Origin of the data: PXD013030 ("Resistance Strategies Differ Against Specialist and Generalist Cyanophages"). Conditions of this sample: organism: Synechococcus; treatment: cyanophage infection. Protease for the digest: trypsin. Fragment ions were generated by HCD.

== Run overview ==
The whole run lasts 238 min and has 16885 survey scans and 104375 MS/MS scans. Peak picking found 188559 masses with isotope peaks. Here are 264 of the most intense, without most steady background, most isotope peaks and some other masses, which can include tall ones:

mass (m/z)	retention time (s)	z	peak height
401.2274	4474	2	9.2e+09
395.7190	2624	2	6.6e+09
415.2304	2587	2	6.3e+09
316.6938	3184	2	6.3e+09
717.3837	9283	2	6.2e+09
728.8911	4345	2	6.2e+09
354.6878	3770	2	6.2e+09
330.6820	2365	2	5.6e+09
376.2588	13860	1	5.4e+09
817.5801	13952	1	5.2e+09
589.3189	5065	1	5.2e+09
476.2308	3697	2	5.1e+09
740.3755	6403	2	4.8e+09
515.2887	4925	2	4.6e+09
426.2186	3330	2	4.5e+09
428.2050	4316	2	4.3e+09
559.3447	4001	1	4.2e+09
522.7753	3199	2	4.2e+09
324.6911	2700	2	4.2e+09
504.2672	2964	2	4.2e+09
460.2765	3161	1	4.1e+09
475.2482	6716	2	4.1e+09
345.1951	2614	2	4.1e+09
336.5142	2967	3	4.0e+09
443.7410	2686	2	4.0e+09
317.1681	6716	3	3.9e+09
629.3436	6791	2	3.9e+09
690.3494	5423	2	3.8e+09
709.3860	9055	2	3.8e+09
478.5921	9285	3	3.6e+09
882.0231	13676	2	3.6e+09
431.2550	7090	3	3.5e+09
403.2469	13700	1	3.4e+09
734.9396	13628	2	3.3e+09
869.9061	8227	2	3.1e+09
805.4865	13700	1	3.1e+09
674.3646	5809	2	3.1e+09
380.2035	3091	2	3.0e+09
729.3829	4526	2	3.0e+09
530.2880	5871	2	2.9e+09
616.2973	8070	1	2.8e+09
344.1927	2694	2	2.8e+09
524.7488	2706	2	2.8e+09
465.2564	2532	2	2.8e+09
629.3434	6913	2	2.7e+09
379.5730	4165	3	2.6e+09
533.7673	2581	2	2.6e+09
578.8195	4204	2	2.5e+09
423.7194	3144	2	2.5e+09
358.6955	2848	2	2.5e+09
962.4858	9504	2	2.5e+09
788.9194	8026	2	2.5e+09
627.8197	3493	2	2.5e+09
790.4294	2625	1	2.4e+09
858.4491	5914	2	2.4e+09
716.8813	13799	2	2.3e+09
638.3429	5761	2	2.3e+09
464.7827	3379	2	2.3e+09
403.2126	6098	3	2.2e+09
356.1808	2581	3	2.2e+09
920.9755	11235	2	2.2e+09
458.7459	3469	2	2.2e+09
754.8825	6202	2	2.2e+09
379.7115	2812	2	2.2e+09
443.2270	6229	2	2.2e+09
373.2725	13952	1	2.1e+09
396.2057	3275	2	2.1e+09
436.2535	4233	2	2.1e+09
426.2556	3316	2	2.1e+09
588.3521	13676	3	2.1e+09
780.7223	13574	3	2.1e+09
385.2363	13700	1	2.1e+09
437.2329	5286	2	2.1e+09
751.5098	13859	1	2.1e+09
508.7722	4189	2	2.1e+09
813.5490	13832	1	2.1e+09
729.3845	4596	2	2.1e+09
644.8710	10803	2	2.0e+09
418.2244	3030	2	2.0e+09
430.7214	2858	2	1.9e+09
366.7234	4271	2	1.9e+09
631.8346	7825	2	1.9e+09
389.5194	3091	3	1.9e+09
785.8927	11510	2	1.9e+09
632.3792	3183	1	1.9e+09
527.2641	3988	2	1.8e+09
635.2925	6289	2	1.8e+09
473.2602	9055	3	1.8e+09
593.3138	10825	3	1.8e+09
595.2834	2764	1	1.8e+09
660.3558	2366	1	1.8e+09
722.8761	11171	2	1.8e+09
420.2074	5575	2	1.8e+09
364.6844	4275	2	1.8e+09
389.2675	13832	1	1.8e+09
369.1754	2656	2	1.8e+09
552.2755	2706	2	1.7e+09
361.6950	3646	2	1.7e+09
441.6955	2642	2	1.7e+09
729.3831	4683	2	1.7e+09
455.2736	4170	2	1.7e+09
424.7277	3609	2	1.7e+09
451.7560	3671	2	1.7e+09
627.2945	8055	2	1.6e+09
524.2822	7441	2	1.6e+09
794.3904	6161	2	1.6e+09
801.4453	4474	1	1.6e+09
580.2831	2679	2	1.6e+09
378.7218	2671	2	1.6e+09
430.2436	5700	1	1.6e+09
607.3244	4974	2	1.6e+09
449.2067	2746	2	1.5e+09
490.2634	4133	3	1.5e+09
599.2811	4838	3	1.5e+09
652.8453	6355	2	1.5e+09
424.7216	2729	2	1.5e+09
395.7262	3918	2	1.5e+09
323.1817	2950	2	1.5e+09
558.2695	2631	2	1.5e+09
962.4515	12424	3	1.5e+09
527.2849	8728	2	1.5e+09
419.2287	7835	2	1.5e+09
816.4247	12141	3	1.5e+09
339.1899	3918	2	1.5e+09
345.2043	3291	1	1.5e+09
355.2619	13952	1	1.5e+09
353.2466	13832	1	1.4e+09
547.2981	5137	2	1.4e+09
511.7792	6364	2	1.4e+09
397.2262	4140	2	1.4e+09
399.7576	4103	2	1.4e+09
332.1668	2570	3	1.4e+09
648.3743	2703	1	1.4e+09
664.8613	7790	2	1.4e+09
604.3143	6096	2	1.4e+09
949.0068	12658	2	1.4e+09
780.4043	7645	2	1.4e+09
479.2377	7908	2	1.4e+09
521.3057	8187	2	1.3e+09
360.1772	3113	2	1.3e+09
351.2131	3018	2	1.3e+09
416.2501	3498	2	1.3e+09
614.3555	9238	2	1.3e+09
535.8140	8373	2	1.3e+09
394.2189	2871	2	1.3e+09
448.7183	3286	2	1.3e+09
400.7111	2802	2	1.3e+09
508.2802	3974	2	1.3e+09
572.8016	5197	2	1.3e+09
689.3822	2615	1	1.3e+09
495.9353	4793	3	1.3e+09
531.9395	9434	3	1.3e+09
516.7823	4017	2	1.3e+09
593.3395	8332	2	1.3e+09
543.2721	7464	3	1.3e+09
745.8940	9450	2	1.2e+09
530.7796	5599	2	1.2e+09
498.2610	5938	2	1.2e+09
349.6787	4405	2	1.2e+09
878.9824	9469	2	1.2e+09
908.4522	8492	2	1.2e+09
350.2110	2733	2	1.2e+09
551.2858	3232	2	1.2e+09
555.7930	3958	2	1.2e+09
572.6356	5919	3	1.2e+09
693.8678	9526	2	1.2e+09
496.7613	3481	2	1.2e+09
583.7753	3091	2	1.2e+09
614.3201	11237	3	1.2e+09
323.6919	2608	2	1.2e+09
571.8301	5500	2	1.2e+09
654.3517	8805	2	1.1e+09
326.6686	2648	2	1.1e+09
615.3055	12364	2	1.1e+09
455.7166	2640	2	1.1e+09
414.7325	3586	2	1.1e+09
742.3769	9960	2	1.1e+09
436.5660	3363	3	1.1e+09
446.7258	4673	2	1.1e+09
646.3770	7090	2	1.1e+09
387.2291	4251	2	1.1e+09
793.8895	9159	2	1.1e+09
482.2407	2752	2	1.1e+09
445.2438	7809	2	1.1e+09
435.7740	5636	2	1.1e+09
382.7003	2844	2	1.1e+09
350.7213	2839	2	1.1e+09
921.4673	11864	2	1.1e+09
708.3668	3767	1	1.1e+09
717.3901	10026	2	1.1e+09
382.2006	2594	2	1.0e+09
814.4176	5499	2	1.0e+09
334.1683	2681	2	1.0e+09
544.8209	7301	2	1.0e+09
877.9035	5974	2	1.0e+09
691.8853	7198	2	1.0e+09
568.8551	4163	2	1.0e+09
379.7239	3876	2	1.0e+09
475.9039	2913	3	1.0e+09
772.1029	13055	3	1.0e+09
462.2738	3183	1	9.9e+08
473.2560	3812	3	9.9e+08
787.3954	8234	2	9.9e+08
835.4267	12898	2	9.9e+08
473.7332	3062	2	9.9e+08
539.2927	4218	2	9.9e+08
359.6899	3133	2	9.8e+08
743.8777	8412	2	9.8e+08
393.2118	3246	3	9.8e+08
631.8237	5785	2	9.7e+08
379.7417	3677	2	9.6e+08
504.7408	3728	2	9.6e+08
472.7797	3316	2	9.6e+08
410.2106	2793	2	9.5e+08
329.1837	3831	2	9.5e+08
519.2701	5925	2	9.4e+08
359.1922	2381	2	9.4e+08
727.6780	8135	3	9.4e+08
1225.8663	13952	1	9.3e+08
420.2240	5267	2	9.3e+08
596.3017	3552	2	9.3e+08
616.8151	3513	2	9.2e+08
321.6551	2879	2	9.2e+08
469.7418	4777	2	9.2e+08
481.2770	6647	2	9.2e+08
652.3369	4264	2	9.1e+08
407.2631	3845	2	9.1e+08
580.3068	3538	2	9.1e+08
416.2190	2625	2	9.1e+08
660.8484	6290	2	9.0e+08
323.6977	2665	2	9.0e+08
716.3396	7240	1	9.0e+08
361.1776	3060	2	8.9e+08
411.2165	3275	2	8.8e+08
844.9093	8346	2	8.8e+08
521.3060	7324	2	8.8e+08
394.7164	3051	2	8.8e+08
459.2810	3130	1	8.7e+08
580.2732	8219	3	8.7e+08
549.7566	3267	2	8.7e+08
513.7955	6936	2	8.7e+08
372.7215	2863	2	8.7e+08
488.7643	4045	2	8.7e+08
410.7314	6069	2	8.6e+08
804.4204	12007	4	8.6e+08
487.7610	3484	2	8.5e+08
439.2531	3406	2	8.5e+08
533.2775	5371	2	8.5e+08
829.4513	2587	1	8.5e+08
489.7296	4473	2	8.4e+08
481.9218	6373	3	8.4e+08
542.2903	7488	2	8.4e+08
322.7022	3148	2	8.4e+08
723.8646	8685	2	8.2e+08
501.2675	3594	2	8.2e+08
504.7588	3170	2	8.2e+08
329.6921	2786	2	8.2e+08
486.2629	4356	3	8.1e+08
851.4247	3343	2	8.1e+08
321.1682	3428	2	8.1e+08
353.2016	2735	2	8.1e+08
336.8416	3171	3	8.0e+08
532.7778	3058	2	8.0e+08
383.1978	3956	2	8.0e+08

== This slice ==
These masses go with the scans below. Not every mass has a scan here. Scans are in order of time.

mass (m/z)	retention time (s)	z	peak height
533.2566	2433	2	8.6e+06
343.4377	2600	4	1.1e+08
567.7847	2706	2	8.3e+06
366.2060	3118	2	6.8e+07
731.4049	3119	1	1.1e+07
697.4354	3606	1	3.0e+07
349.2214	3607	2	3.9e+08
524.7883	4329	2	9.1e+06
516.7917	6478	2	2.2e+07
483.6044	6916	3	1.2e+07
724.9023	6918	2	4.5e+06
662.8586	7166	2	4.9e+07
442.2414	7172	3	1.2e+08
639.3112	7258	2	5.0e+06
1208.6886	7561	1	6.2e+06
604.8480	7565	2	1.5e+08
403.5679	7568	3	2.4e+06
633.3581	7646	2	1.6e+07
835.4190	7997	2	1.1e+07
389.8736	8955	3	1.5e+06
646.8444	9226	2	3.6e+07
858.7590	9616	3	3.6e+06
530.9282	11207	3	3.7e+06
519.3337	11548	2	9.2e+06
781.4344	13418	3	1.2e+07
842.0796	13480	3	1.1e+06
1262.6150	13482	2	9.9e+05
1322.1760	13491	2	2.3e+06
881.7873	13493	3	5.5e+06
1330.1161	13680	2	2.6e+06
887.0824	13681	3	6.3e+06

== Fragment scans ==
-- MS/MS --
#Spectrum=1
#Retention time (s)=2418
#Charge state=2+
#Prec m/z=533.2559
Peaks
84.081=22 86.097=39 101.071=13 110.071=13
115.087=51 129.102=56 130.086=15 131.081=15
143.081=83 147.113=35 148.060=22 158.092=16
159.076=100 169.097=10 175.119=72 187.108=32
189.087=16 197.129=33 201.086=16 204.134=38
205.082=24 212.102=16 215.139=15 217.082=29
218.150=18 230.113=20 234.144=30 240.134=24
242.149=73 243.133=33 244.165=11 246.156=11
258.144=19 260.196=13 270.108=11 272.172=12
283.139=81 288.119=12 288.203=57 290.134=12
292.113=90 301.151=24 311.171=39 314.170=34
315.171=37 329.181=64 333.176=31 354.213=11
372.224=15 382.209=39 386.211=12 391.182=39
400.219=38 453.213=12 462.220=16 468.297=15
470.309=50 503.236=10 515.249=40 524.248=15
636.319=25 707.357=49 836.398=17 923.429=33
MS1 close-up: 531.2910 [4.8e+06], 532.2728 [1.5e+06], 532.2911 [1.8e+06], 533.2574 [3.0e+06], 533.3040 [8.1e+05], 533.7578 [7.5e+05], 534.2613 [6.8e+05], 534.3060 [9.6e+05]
Assignment: unassigned

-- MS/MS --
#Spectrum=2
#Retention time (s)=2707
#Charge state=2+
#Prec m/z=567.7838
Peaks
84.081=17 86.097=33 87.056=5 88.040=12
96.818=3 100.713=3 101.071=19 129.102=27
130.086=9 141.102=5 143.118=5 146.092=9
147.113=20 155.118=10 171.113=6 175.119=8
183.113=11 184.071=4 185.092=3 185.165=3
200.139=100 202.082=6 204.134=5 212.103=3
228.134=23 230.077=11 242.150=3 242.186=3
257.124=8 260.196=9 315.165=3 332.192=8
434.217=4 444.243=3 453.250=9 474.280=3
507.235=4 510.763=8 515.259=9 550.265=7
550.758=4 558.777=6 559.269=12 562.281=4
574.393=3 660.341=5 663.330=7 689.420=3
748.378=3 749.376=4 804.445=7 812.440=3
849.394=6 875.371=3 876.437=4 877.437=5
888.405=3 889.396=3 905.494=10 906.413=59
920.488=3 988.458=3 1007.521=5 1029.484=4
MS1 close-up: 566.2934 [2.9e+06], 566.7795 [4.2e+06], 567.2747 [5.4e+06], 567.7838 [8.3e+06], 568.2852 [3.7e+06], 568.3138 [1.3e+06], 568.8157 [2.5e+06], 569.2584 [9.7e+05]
Assignment: NDTDDKSVIK 0.99
Annotated peaks:
m/z 147.113: y1
m/z 260.196: y2
m/z 574.393: y5
m/z 689.420: y6
m/z 804.445: y7
m/z 905.494: y8
m/z 453.250: y8++
m/z 510.763: y9++
m/z 230.077: b2
m/z 875.371: b8
m/z 988.458: b9
m/z 129.102: y1-H2O
m/z 130.086: y1-NH3
m/z 242.186: y2-H2O
m/z 444.243: y8-H2O++
m/z 87.056: a1
m/z 202.082: a2
m/z 558.777: parent-H2O++
m/z 559.269: parent-NH3++
m/z 84.081: immonium K-NH3
m/z 86.097: immonium L/I
m/z 88.040: immonium D

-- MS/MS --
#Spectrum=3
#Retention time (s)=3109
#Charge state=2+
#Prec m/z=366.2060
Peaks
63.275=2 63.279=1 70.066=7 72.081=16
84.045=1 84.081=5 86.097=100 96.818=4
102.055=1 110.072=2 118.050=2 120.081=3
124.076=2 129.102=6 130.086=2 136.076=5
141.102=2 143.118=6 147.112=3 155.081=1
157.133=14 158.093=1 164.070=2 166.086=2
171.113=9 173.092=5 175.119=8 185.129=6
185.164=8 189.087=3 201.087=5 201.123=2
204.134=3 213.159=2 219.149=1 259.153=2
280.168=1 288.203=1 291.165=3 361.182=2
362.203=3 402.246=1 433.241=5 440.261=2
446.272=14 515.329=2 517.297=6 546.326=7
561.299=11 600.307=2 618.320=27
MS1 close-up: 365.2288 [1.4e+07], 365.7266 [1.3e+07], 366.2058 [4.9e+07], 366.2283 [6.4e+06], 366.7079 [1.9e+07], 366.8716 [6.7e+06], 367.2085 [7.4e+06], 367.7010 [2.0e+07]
Assignment: LGDGTLR 0.99
Annotated peaks:
m/z 175.119: y1
m/z 288.203: y2
m/z 446.272: y4
m/z 561.299: y5
m/z 618.320: y6
m/z 171.113: b2
m/z 158.093: y1-NH3
m/z 600.307: y6-H2O
m/z 143.118: a2
m/z 86.097: immonium L/I
Probable second peptide in the scan: ALLAASGK [z=2] - y1 147.112, b2 185.129, y2 204.134, y3 291.165, y4 362.203, y5 433.241, y6 546.326

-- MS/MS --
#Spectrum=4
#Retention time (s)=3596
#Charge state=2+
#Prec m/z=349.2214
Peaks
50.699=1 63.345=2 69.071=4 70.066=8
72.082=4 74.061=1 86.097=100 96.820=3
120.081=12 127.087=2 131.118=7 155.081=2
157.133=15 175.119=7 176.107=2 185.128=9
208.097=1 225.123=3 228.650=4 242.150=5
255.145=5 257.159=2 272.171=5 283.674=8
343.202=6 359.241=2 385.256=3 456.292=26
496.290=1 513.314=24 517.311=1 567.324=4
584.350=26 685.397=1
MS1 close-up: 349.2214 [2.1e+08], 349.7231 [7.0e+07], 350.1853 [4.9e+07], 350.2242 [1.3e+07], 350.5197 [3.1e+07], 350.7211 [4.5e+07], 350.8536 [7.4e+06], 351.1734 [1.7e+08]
Assignment: IAGPLAR 0.98
Annotated peaks:
m/z 175.119: y1
m/z 359.241: y3
m/z 456.292: y4
m/z 228.650: y4++
m/z 513.314: y5
m/z 257.159: y5++
m/z 584.350: y6
m/z 185.128: b2
m/z 242.150: b3
m/z 496.290: y5-NH3
m/z 567.324: y6-NH3
m/z 157.133: a2
m/z 127.087: internal GP-CO
m/z 155.081: internal GP
m/z 70.066: immonium P
m/z 86.097: immonium L/I

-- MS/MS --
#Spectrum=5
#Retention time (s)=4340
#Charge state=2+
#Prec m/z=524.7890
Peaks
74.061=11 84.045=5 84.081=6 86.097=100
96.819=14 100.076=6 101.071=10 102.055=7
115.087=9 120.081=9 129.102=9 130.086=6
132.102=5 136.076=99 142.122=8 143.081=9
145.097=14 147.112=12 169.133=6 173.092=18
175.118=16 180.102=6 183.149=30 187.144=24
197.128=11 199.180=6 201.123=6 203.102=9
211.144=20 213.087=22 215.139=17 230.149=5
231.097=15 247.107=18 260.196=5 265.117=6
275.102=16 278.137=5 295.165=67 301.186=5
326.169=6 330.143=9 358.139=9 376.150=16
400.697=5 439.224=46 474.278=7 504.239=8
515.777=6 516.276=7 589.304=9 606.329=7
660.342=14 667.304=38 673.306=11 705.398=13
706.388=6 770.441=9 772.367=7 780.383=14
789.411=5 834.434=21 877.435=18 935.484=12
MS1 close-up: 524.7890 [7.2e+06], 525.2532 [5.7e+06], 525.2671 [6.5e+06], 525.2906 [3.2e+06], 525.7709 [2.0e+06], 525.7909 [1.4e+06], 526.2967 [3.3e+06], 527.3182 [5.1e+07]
Assignment: LTEVM(ox)QALK 0.99
Annotated peaks:
m/z 147.112: y1
m/z 260.196: y2
m/z 230.149: y4++
m/z 606.329: y5
m/z 705.398: y6
m/z 834.434: y7
m/z 935.484: y8
m/z 215.139: b2
m/z 129.102: y1-H2O
m/z 130.086: y1-NH3
m/z 589.304: y5-NH3
m/z 770.441: y7-CH4SO
m/z 197.128: b2-H2O
m/z 326.169: b3-H2O
m/z 187.144: a2
m/z 515.777: parent-H2O++
m/z 516.276: parent-NH3++
m/z 376.150: internal EVM(ox)
m/z 74.061: immonium T
m/z 84.045: immonium E-H2O
m/z 84.081: immonium K-NH3
m/z 86.097: immonium L/I
m/z 101.071: immonium Q
m/z 102.055: immonium E

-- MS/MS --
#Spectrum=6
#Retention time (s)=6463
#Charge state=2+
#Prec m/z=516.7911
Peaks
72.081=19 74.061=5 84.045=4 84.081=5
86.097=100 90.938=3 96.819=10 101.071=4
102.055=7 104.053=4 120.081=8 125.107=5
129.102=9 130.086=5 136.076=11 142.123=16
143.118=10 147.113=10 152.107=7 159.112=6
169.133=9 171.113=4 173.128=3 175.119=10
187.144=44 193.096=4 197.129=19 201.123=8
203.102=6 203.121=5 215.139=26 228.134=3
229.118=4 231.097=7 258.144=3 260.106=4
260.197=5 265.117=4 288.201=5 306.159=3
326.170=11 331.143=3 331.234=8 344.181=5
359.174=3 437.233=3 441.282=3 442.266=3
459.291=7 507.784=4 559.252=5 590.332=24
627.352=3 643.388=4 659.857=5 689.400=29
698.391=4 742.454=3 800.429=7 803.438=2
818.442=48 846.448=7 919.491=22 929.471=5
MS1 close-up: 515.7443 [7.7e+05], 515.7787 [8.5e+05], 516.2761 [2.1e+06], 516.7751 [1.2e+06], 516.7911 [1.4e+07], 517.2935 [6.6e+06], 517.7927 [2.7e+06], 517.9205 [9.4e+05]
Against scan 5, this peptide measures about 16.00 Da lighter. Recurring here: scan 5's b2, y1 and y2. Moved by the same mass: that scan's y5 to 590.332, y6 to 689.400, y7 to 818.442, y8 to 919.491.
Assignment: LTEVMQALK 0.99
Annotated peaks:
m/z 147.113: y1
m/z 260.197: y2
m/z 331.234: y3
m/z 459.291: y4
m/z 590.332: y5
m/z 689.400: y6
m/z 818.442: y7
m/z 919.491: y8
m/z 215.139: b2
m/z 344.181: b3
m/z 129.102: y1-H2O
m/z 130.086: y1-NH3
m/z 441.282: y4-H2O
m/z 442.266: y4-NH3
m/z 800.429: y7-H2O
m/z 197.129: b2-H2O
m/z 326.170: b3-H2O
m/z 187.144: a2
m/z 507.784: parent-H2O++
m/z 201.123: internal EV-CO
m/z 203.102: internal TE-CO
m/z 229.118: internal EV
m/z 231.097: internal TE
m/z 260.106: internal MQ
m/z 331.143: internal MQA
m/z 359.174: internal VMQ
m/z 72.081: immonium V
m/z 74.061: immonium T
m/z 84.045: immonium E-H2O
m/z 84.081: immonium K-NH3
m/z 86.097: immonium L/I
m/z 101.071: immonium Q
m/z 102.055: immonium E
m/z 104.053: immonium M

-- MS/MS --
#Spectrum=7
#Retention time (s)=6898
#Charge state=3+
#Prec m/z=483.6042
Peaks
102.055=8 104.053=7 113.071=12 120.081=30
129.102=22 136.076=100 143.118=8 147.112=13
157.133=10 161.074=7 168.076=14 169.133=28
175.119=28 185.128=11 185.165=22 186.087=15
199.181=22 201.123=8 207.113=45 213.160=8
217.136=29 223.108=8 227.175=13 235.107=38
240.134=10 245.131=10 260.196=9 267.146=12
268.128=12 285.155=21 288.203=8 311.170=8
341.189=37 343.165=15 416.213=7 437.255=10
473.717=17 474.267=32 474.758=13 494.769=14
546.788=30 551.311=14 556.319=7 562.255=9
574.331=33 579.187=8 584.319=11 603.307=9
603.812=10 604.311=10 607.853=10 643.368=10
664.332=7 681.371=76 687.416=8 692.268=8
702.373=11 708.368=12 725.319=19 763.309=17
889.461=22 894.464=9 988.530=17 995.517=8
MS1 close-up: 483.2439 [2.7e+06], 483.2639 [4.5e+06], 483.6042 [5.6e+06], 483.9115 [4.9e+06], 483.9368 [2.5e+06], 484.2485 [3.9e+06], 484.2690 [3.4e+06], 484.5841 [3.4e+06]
Assignment: YALLVEENKELK 0.99
Annotated peaks:
m/z 147.112: y1
m/z 260.196: y2
m/z 889.461: y7
m/z 988.530: y8
m/z 494.769: y8++
m/z 551.311: y9++
m/z 607.853: y10++
m/z 643.368: y11++
m/z 235.107: b2
m/z 129.102: y1-H2O
m/z 207.113: a2
m/z 102.055: immonium E
m/z 136.076: immonium Y

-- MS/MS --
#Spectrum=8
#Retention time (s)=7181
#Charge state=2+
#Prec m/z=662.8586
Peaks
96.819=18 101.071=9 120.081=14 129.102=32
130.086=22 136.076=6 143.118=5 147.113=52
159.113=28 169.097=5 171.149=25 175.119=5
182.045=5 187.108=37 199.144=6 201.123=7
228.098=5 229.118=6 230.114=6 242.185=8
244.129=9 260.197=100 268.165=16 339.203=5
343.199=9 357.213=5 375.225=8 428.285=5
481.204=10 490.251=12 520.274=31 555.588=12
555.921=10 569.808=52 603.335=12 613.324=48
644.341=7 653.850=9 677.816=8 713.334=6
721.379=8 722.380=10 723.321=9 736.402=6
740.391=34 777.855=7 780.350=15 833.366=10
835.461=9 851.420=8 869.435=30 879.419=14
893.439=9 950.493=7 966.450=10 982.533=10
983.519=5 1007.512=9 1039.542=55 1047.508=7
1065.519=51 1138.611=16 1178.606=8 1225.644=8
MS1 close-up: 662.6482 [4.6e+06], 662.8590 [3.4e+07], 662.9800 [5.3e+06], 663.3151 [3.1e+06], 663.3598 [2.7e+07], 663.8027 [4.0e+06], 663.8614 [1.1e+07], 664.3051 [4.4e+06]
Assignment: VSVGLEHIDDIK 0.99
Annotated peaks:
m/z 147.113: y1
m/z 260.197: y2
m/z 375.225: y3
m/z 490.251: y4
m/z 603.335: y5
m/z 740.391: y6
m/z 869.435: y7
m/z 1039.542: y9
m/z 520.274: y9++
m/z 1138.611: y10
m/z 569.808: y10++
m/z 1225.644: y11
m/z 613.324: y11++
m/z 187.108: b2
m/z 343.199: b4
m/z 722.380: b7
m/z 835.461: b8
m/z 950.493: b9
m/z 1065.519: b10
m/z 1178.606: b11
m/z 129.102: y1-H2O
m/z 130.086: y1-NH3
m/z 242.185: y2-H2O
m/z 357.213: y3-H2O
m/z 851.420: y7-H2O
m/z 169.097: b2-H2O
m/z 268.165: b3-H2O
m/z 1047.508: b10-H2O
m/z 159.113: a2
m/z 653.850: parent-H2O++
m/z 201.123: internal ID-CO
m/z 229.118: internal ID
m/z 244.129: internal SVG
m/z 481.204: internal HIDD

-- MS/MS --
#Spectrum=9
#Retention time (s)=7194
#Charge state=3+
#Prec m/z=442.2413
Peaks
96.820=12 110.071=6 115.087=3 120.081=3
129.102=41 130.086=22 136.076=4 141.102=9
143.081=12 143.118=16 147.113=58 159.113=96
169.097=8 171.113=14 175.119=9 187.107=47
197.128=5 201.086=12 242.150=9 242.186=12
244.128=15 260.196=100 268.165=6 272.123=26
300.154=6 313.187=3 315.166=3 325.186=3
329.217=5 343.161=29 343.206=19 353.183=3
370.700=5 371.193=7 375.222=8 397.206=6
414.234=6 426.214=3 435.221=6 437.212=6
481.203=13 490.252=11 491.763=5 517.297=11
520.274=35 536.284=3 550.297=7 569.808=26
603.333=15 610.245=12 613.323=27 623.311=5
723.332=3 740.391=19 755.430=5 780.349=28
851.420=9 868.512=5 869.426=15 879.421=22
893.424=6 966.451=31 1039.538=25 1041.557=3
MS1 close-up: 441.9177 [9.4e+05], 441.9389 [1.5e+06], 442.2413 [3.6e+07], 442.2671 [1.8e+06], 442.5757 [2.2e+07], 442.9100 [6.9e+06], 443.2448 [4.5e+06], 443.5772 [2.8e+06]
Same neutral mass as scan 8, in a different charge state and at about the same time. Recurring here: that scan's y3, y4, y5, y6, y9, y9++, y10++ and y11++.
Assignment: VSVGLEHIDDIK 0.99
Annotated peaks:
m/z 147.113: y1
m/z 260.196: y2
m/z 375.222: y3
m/z 490.252: y4
m/z 603.333: y5
m/z 740.391: y6
m/z 370.700: y6++
m/z 435.221: y7++
m/z 491.763: y8++
m/z 1039.538: y9
m/z 520.274: y9++
m/z 569.808: y10++
m/z 613.323: y11++
m/z 187.107: b2
m/z 129.102: y1-H2O
m/z 130.086: y1-NH3
m/z 242.186: y2-H2O
m/z 851.420: y7-H2O
m/z 426.214: y7-H2O++
m/z 169.097: b2-H2O
m/z 268.165: b3-H2O
m/z 325.186: b4-H2O
m/z 159.113: a2
m/z 143.118: internal GL-CO
m/z 171.113: internal GL
m/z 244.128: internal SVG
m/z 300.154: internal GLE
m/z 437.212: internal GLEH
m/z 481.203: internal HIDD
m/z 110.071: immonium H

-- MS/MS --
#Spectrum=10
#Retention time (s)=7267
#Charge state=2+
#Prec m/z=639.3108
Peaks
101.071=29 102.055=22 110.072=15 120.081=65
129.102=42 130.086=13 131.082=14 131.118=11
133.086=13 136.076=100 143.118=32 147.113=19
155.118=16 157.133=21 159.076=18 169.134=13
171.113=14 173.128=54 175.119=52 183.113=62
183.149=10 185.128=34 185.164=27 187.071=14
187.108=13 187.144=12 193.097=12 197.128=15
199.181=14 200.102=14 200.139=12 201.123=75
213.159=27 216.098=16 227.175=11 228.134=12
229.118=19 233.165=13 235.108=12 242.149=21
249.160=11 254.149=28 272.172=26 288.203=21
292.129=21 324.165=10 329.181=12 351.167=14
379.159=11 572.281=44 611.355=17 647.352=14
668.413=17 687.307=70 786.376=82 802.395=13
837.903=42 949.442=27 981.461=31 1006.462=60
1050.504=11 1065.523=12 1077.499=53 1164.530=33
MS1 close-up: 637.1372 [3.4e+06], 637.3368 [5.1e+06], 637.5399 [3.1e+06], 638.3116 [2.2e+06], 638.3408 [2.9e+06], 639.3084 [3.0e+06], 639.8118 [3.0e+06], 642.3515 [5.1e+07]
Assignment: LSAGYVDAYYR 0.99
Annotated peaks:
m/z 175.119: y1
m/z 572.281: y4
m/z 687.307: y5
m/z 786.376: y6
m/z 949.442: y7
m/z 1006.462: y8
m/z 1077.499: y9
m/z 1164.530: y10
m/z 201.123: b2
m/z 329.181: b4
m/z 183.113: b2-H2O
m/z 254.149: b3-H2O
m/z 173.128: a2
m/z 131.082: internal SA-CO
m/z 159.076: internal SA
m/z 187.071: internal DA
m/z 216.098: internal SAG
m/z 235.108: internal AY
m/z 292.129: internal AGY
m/z 379.159: internal SAGY
m/z 136.076: immonium Y

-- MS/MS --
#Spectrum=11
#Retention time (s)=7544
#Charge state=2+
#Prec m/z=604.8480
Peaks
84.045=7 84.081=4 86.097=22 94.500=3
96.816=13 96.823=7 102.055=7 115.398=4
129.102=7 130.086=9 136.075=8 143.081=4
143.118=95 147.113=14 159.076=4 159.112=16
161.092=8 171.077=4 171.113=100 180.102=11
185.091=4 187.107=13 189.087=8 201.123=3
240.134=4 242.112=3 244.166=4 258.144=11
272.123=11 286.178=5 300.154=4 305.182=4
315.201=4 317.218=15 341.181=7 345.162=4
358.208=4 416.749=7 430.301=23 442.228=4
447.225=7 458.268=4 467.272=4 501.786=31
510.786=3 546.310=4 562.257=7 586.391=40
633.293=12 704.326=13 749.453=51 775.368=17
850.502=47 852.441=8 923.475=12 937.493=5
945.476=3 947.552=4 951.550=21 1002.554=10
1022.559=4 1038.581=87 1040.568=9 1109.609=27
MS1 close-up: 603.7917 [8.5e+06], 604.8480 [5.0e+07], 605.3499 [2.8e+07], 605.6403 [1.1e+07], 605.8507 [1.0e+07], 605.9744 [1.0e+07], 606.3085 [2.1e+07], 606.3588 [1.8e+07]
Assignment: VASTTYGVLGIK 0.99
Annotated peaks:
m/z 147.113: y1
m/z 317.218: y3
m/z 430.301: y4
m/z 586.391: y6
m/z 749.453: y7
m/z 850.502: y8
m/z 951.550: y9
m/z 1038.581: y10
m/z 1109.609: y11
m/z 171.113: b2
m/z 258.144: b3
m/z 129.102: y1-H2O
m/z 130.086: y1-NH3
m/z 416.749: y8-H2O++
m/z 467.272: y9-H2O++
m/z 510.786: y10-H2O++
m/z 546.310: y11-H2O++
m/z 240.134: b3-H2O
m/z 341.181: b4-H2O
m/z 442.228: b5-H2O
m/z 143.118: a2
m/z 159.076: internal AS
m/z 161.092: internal ST-CO
m/z 171.077: internal ST-H2O
m/z 189.087: internal ST
m/z 84.081: immonium K-NH3
m/z 86.097: immonium L/I
m/z 136.075: immonium Y

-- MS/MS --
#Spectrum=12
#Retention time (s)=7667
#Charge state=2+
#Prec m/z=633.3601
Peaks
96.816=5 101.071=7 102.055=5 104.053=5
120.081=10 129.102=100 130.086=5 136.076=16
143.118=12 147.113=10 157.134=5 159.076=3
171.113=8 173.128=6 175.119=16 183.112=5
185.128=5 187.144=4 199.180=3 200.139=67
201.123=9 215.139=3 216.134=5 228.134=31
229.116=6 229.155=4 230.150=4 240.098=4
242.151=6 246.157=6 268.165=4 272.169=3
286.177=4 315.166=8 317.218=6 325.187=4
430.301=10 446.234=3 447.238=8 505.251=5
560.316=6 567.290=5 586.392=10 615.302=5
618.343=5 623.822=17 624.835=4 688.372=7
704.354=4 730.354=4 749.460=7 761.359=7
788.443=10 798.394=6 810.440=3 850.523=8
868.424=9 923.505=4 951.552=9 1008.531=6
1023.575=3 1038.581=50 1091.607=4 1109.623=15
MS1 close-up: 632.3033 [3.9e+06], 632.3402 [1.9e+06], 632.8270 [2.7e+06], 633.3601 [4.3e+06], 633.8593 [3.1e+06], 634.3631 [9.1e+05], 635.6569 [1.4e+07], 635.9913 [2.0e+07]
Relative to scan 11, this peptide measures about 57.02 Da heavier. The peaks in common include scan 11's y1, y3, y4, y6, y7, y9, y10 and y11. Moved by the same mass: scan 11's b2 to 228.134, b3 to 315.166.
Assignment: (cam)-VASTTYGVLGIK 0.85; or anything else 0.15
Annotated peaks:
m/z 147.113: y1
m/z 317.218: y3
m/z 430.301: y4
m/z 586.392: y6
m/z 749.460: y7
m/z 951.552: y9
m/z 1038.581: y10
m/z 1109.623: y11
m/z 228.134: b2
m/z 315.166: b3
m/z 130.086: y1-NH3
m/z 1091.607: y11-H2O
m/z 129.102: a1
m/z 200.139: a2
m/z 143.118: internal LG-CO
m/z 159.076: internal AS
m/z 171.113: internal LG
m/z 136.076: immonium Y

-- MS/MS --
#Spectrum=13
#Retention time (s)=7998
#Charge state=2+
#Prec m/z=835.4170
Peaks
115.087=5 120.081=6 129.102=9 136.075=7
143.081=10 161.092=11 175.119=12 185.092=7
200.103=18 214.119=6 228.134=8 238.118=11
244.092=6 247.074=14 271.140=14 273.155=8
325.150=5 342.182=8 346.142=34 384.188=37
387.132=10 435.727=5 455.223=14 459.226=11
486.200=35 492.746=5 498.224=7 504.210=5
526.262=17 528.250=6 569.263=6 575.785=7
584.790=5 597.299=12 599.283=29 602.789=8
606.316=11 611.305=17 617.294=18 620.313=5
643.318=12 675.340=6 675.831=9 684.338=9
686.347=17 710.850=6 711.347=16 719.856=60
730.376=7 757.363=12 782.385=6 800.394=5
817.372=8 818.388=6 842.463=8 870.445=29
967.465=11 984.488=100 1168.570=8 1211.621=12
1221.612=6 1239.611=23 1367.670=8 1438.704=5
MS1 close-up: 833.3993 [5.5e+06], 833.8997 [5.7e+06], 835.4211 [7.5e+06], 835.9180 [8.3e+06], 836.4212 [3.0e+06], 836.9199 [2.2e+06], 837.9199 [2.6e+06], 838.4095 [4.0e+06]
Assignment: HGFSTLNLNPSAQAAAA 0.99
Annotated peaks:
m/z 161.092: y2
m/z 686.347: y8
m/z 800.394: y9
m/z 643.318: b6
m/z 757.363: b7
m/z 870.445: b8
m/z 435.727: b8++
m/z 984.488: b9
m/z 492.746: b9++
m/z 1168.570: b11
m/z 584.790: b11++
m/z 1239.611: b12
m/z 620.313: b12++
m/z 1367.670: b13
m/z 684.338: b13++
m/z 1438.704: b14
m/z 719.856: b14++
m/z 143.081: y2-H2O
m/z 214.119: y3-H2O
m/z 782.385: y9-H2O
m/z 967.465: b9-NH3
m/z 575.785: b11-H2O++
m/z 611.305: b12-H2O++
m/z 675.831: b13-NH3++
m/z 710.850: b14-H2O++
m/z 711.347: b14-NH3++
m/z 1211.621: a12
m/z 185.092: internal PS
m/z 200.103: internal AQ
m/z 228.134: internal LN
m/z 271.140: internal AQA
m/z 384.188: internal PSAQ
m/z 455.223: internal PSAQA
m/z 526.262: internal PSAQAA
m/z 120.081: immonium F

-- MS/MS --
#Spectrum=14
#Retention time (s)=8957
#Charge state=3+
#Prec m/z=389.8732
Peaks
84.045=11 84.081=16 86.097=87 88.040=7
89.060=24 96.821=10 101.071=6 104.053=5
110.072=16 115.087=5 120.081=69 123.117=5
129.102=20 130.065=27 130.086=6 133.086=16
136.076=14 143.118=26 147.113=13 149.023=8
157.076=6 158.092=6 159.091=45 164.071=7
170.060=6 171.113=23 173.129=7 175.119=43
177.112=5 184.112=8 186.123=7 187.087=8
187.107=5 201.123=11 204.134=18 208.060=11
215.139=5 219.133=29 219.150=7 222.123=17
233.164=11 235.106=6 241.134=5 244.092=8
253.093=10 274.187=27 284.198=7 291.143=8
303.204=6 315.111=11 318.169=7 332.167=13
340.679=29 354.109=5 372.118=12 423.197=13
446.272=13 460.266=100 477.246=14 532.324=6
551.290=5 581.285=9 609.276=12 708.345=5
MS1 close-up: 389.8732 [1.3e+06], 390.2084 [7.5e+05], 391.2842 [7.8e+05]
Assignment: GLHDWVWVR 0.99
Annotated peaks:
m/z 175.119: y1
m/z 274.187: y2
m/z 460.266: y3
m/z 171.113: b2
m/z 423.197: b4
m/z 609.276: b5
m/z 708.345: b6
m/z 158.092: y1-NH3
m/z 222.123: y3-NH3++
m/z 143.118: a2
m/z 581.285: a5
m/z 253.093: internal HD
m/z 86.097: immonium L/I
m/z 88.040: immonium D
m/z 110.072: immonium H
m/z 159.091: immonium W

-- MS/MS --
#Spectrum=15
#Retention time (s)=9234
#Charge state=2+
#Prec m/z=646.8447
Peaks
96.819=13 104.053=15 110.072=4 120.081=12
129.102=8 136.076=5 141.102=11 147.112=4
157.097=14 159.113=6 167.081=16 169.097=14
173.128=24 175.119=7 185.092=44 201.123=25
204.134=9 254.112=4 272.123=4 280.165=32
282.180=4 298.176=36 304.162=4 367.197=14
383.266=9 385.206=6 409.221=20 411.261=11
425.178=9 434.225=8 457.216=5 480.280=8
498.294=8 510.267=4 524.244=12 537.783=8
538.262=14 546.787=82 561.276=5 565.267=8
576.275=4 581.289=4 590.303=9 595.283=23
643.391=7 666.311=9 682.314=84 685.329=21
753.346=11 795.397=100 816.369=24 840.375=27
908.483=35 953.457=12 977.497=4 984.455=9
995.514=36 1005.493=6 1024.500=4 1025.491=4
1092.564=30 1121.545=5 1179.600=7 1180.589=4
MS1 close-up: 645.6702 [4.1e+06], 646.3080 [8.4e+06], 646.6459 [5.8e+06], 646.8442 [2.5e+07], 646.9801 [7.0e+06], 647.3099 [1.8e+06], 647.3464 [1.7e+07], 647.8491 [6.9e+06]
Assignment: ISPSILSADFSR 0.99
Annotated peaks:
m/z 175.119: y1
m/z 409.221: y3
m/z 524.244: y4
m/z 595.283: y5
m/z 682.314: y6
m/z 795.397: y7
m/z 908.483: y8
m/z 995.514: y9
m/z 1092.564: y10
m/z 546.787: y10++
m/z 1179.600: y11
m/z 590.303: y11++
m/z 201.123: b2
m/z 298.176: b3
m/z 385.206: b4
m/z 498.294: b5
m/z 977.497: y9-H2O
m/z 537.783: y10-H2O++
m/z 280.165: b3-H2O
m/z 367.197: b4-H2O
m/z 480.280: b5-H2O
m/z 173.128: a2
m/z 157.097: internal SP-CO
m/z 167.081: internal SP-H2O
m/z 185.092: internal SP
m/z 254.112: internal SPS-H2O
m/z 272.123: internal SPS
m/z 411.261: internal PSIL
m/z 120.081: immonium F

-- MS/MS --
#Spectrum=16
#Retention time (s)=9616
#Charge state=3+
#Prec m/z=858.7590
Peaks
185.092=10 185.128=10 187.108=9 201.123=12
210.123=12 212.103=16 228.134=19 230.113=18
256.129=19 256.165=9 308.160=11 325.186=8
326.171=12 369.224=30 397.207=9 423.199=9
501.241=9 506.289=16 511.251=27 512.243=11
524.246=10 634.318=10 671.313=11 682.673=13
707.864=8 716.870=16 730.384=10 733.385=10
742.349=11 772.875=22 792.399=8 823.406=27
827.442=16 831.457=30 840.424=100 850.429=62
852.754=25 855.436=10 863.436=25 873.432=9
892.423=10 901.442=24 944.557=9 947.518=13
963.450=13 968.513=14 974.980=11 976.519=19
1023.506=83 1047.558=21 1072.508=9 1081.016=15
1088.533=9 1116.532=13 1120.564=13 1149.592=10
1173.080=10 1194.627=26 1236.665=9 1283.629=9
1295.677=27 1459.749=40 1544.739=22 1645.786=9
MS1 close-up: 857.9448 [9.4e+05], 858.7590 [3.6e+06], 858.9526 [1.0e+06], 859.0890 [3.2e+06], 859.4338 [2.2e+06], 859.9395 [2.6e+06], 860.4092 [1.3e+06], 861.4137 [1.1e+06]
Assignment: QTLADPFGVTPAEEQQLQDHPPR 0.90
Annotated peaks:
m/z 369.224: y3
m/z 506.289: y4
m/z 1544.739: y13
m/z 772.875: y13++
m/z 1645.786: y14
m/z 823.406: y14++
m/z 901.442: y16++
m/z 974.980: y17++
m/z 1023.506: y18++
m/z 1081.016: y19++
m/z 1116.532: y20++
m/z 1173.080: y21++
m/z 230.113: b2
m/z 1072.508: y19-NH3++
m/z 212.103: b2-H2O
m/z 325.186: b3-H2O
m/z 326.171: b3-NH3
m/z 397.207: b4-NH3
m/z 511.251: b5-H2O
m/z 852.754: parent-H2O+++
Probable second peptide in the scan: VGEHTFALAQQFVDR [z=2] - b4 423.199, b5 524.246, b6 671.313, b7 742.349, y6 792.399, b8 855.436, y7 863.436, y8 976.519, y9 1047.558, y10 1194.627, y11 1295.677

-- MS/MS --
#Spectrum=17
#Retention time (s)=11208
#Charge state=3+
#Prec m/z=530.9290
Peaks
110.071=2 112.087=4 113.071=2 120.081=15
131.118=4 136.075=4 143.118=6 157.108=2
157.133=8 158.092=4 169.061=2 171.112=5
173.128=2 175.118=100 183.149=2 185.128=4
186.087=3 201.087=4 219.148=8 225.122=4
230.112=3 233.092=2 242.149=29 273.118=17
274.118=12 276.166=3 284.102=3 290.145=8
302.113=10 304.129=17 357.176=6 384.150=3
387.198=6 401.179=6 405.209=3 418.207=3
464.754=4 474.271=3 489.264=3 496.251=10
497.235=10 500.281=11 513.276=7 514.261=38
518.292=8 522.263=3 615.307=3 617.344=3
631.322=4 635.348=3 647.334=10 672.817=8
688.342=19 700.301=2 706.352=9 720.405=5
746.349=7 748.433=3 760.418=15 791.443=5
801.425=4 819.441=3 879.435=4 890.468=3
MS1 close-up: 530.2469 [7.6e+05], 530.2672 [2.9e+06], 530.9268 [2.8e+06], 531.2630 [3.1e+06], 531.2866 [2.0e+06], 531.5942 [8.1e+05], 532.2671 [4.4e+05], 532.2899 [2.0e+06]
Assignment: VFDWDHAFVLGER 0.99
Annotated peaks:
m/z 175.118: y1
m/z 474.271: y4
m/z 720.405: y6
m/z 791.443: y7
m/z 464.754: y8++
m/z 522.263: y9++
m/z 615.307: y10++
m/z 672.817: y11++
m/z 746.349: y12++
m/z 157.108: y1-H2O
m/z 158.092: y1-NH3
m/z 219.148: a2
m/z 110.071: immonium H
m/z 112.087: immonium R-NH3
m/z 120.081: immonium F

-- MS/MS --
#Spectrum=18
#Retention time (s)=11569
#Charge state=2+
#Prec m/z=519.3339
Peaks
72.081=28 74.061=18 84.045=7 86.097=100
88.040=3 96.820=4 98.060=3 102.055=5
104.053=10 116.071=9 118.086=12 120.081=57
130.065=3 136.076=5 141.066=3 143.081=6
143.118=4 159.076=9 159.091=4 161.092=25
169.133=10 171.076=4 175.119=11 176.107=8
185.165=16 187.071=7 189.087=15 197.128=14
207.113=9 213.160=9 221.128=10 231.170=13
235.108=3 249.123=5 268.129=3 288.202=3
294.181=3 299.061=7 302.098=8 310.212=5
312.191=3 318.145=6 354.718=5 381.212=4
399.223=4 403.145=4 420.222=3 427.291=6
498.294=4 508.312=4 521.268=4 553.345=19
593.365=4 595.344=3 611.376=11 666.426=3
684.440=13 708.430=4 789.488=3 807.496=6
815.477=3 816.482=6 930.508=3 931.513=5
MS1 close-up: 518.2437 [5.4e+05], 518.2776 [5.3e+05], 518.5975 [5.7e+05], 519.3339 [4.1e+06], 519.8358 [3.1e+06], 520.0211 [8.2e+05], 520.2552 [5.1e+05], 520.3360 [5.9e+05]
Assignment: VISPTLPVIV 0.85; or anything else 0.15
Annotated peaks:
m/z 118.086: y1
m/z 231.170: y2
m/z 427.291: y4
m/z 213.160: b2
m/z 498.294: b5
m/z 611.376: b6
m/z 708.430: b7
m/z 807.496: b8
m/z 593.365: b6-H2O
m/z 789.488: b8-H2O
m/z 185.165: a2
m/z 294.181: internal PTL-H2O
m/z 310.212: internal LPV
m/z 312.191: internal PTL
m/z 399.223: internal ISPT
m/z 508.312: internal PTLPV
m/z 72.081: immonium V
m/z 74.061: immonium T
m/z 86.097: immonium L/I

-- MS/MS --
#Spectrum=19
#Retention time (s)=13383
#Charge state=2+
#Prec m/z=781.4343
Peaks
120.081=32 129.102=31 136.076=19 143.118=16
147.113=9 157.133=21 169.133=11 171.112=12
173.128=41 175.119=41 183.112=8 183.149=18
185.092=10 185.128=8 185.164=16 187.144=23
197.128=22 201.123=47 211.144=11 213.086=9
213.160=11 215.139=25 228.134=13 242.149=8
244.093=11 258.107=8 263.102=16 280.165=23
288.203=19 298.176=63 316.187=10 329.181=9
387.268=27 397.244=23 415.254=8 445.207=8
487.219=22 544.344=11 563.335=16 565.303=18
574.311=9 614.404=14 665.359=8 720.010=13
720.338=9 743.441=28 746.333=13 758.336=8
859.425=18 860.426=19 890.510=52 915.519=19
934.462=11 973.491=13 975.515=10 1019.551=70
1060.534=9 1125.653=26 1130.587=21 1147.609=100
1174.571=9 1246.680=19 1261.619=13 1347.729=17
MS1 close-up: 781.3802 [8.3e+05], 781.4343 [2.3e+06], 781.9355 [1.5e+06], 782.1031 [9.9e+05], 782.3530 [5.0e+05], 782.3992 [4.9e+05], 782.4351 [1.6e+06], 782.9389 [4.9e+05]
Assignment: LTTVQEFENIVLR 0.99
Annotated peaks:
m/z 175.119: y1
m/z 288.203: y2
m/z 387.268: y3
m/z 614.404: y5
m/z 743.441: y6
m/z 890.510: y7
m/z 1019.551: y8
m/z 1147.609: y9
m/z 574.311: y9++
m/z 1246.680: y10
m/z 1347.729: y11
m/z 215.139: b2
m/z 316.187: b3
m/z 415.254: b4
m/z 1130.587: y9-NH3
m/z 565.303: y9-H2O++
m/z 665.359: y11-H2O++
m/z 197.128: b2-H2O
m/z 298.176: b3-H2O
m/z 397.244: b4-H2O
m/z 187.144: a2
m/z 173.128: internal TV-CO
m/z 183.112: internal TV-H2O
m/z 185.164: internal IV-CO
m/z 201.123: internal TV
m/z 213.160: internal IV
m/z 228.134: internal VQ
m/z 244.093: internal EN
m/z 258.107: internal QE
m/z 329.181: internal TVQ
m/z 120.081: immonium F

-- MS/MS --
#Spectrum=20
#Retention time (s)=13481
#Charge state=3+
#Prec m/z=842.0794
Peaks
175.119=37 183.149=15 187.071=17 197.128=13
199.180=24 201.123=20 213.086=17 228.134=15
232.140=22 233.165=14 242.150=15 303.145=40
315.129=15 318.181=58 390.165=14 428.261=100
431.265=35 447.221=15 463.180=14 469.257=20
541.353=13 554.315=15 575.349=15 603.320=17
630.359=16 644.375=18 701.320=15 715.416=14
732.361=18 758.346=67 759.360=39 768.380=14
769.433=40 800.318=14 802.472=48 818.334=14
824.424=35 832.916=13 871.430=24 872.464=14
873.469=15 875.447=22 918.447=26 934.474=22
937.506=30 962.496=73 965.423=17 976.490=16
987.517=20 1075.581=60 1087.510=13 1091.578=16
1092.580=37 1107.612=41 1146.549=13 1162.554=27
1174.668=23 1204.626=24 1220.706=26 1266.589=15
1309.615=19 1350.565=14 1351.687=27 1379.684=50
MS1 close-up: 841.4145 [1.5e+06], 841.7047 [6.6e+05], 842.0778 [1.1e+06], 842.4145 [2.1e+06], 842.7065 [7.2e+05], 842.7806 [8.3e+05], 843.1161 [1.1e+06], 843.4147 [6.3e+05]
Assignment: EETETDLFGEQAVLC(cam)GGLSELVK 0.90
Annotated peaks:
m/z 575.349: y5
m/z 802.472: y8
m/z 962.496: y9
m/z 1075.581: y10
m/z 1174.668: y11
m/z 818.334: b7
m/z 965.423: b8
m/z 1350.565: b12
m/z 800.318: b7-H2O
Probable second peptide in the scan: EMIYDLWEAATGQR [z=2] - y1 175.119, y6 603.320, y7 732.361, y8 918.447, y11 1309.615

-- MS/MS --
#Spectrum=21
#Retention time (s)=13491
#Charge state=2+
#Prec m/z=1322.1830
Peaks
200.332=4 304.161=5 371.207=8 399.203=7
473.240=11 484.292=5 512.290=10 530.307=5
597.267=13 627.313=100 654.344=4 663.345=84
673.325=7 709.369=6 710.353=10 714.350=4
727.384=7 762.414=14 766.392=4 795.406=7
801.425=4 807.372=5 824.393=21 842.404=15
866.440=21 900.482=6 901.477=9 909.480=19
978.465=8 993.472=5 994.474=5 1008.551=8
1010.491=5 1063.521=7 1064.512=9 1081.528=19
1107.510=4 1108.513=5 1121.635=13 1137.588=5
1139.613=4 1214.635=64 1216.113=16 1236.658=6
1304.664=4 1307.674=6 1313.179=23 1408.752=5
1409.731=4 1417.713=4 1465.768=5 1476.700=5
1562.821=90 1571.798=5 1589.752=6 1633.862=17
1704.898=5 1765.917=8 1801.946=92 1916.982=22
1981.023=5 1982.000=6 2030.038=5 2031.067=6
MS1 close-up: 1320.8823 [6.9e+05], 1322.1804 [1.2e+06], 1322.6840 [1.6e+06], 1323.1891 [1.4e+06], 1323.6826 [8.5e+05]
Assignment: QSPGPFLDPAAPGTADLVFVPYVER 0.90
Annotated peaks:
m/z 304.161: y2
m/z 663.345: y5
m/z 762.414: y6
m/z 909.480: y7
m/z 1008.551: y8
m/z 1121.635: y9
m/z 1236.658: y10
m/z 1408.752: y12
m/z 1465.768: y13
m/z 1562.821: y14
m/z 1633.862: y15
m/z 1704.898: y16
m/z 1801.946: y17
m/z 901.477: y17++
m/z 1916.982: y18
m/z 2030.038: y19
m/z 1137.588: y21++
m/z 1214.635: y23++
m/z 727.384: b7
m/z 842.404: b8
m/z 1010.491: b10
m/z 1081.528: b11
m/z 1981.023: b20
m/z 597.267: b6-NH3
m/z 709.369: b7-H2O
m/z 710.353: b7-NH3
m/z 824.393: b8-H2O
m/z 993.472: b10-NH3
m/z 1063.521: b11-H2O
m/z 1064.512: b11-NH3
m/z 1313.179: parent-H2O++
m/z 399.203: internal PGPF
m/z 473.240: internal PFLD
m/z 512.290: internal PGPFL
m/z 627.313: internal PGPFLD
m/z 994.474: b10-NH3 isotope

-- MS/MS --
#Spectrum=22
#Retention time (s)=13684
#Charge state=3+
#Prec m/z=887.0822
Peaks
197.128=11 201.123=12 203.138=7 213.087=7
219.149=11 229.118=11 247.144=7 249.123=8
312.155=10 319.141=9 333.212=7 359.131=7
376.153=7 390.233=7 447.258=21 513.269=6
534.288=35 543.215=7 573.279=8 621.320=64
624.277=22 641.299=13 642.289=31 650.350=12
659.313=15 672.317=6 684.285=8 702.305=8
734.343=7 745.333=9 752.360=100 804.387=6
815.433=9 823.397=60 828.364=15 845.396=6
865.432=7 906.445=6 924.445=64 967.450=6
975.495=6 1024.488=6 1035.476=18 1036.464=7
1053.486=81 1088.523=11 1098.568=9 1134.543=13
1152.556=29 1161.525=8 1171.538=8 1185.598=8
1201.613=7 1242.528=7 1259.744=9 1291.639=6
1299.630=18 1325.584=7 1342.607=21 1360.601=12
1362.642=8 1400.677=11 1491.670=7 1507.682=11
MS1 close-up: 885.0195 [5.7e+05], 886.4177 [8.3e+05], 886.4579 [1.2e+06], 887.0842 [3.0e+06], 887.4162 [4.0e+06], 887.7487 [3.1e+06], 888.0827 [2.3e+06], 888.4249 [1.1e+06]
Assignment: GNFGPSVWDEGLTFVETAMSSGGSVK 0.99
Annotated peaks:
m/z 333.212: y3
m/z 390.233: y4
m/z 447.258: y5
m/z 534.288: y6
m/z 621.320: y7
m/z 752.360: y8
m/z 823.397: y9
m/z 924.445: y10
m/z 1053.486: y11
m/z 1152.556: y12
m/z 1299.630: y13
m/z 1400.677: y14
m/z 319.141: b3
m/z 659.313: b7
m/z 845.396: b8
m/z 1360.601: b13
m/z 1507.682: b14
m/z 734.343: y8-H2O
m/z 906.445: y10-H2O
m/z 1035.476: y11-H2O
m/z 1036.464: y11-NH3
m/z 1134.543: y12-H2O
m/z 359.131: b4-NH3
m/z 543.215: b6-NH3
m/z 641.299: b7-H2O
m/z 642.289: b7-NH3
m/z 828.364: b8-NH3
m/z 1242.528: b12-NH3
m/z 1342.607: b13-H2O
m/z 201.123: internal VE-CO
m/z 219.149: internal FV-CO
m/z 229.118: internal VE
m/z 247.144: internal FV
m/z 249.123: internal TF

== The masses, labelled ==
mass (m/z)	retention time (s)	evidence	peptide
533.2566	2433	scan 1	not assigned
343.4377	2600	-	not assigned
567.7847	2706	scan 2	NDTDDKSVIK
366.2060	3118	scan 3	LGDGTLR
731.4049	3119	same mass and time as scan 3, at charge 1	LGDGTLR
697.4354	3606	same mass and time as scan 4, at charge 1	IAGPLAR
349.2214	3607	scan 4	IAGPLAR
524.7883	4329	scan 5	LTEVM(ox)QALK
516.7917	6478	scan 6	LTEVMQALK
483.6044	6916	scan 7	YALLVEENKELK
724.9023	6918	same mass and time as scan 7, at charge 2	YALLVEENKELK
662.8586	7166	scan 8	VSVGLEHIDDIK
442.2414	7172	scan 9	VSVGLEHIDDIK
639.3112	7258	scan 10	LSAGYVDAYYR
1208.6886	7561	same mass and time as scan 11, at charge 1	VASTTYGVLGIK
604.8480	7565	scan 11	VASTTYGVLGIK
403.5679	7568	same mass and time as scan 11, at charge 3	VASTTYGVLGIK
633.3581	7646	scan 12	(cam)-VASTTYGVLGIK
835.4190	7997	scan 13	HGFSTLNLNPSAQAAAA
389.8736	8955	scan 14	GLHDWVWVR
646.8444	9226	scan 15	ISPSILSADFSR
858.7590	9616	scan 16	QTLADPFGVTPAEEQQLQDHPPR
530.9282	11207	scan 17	VFDWDHAFVLGER
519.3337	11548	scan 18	VISPTLPVIV
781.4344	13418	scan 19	LTTVQEFENIVLR
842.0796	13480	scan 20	EETETDLFGEQAVLC(cam)GGLSELVK
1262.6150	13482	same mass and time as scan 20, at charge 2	EETETDLFGEQAVLC(cam)GGLSELVK
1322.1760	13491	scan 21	QSPGPFLDPAAPGTADLVFVPYVER
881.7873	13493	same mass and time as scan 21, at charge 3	QSPGPFLDPAAPGTADLVFVPYVER
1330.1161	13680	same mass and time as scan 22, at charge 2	GNFGPSVWDEGLTFVETAMSSGGSVK
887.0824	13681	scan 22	GNFGPSVWDEGLTFVETAMSSGGSVK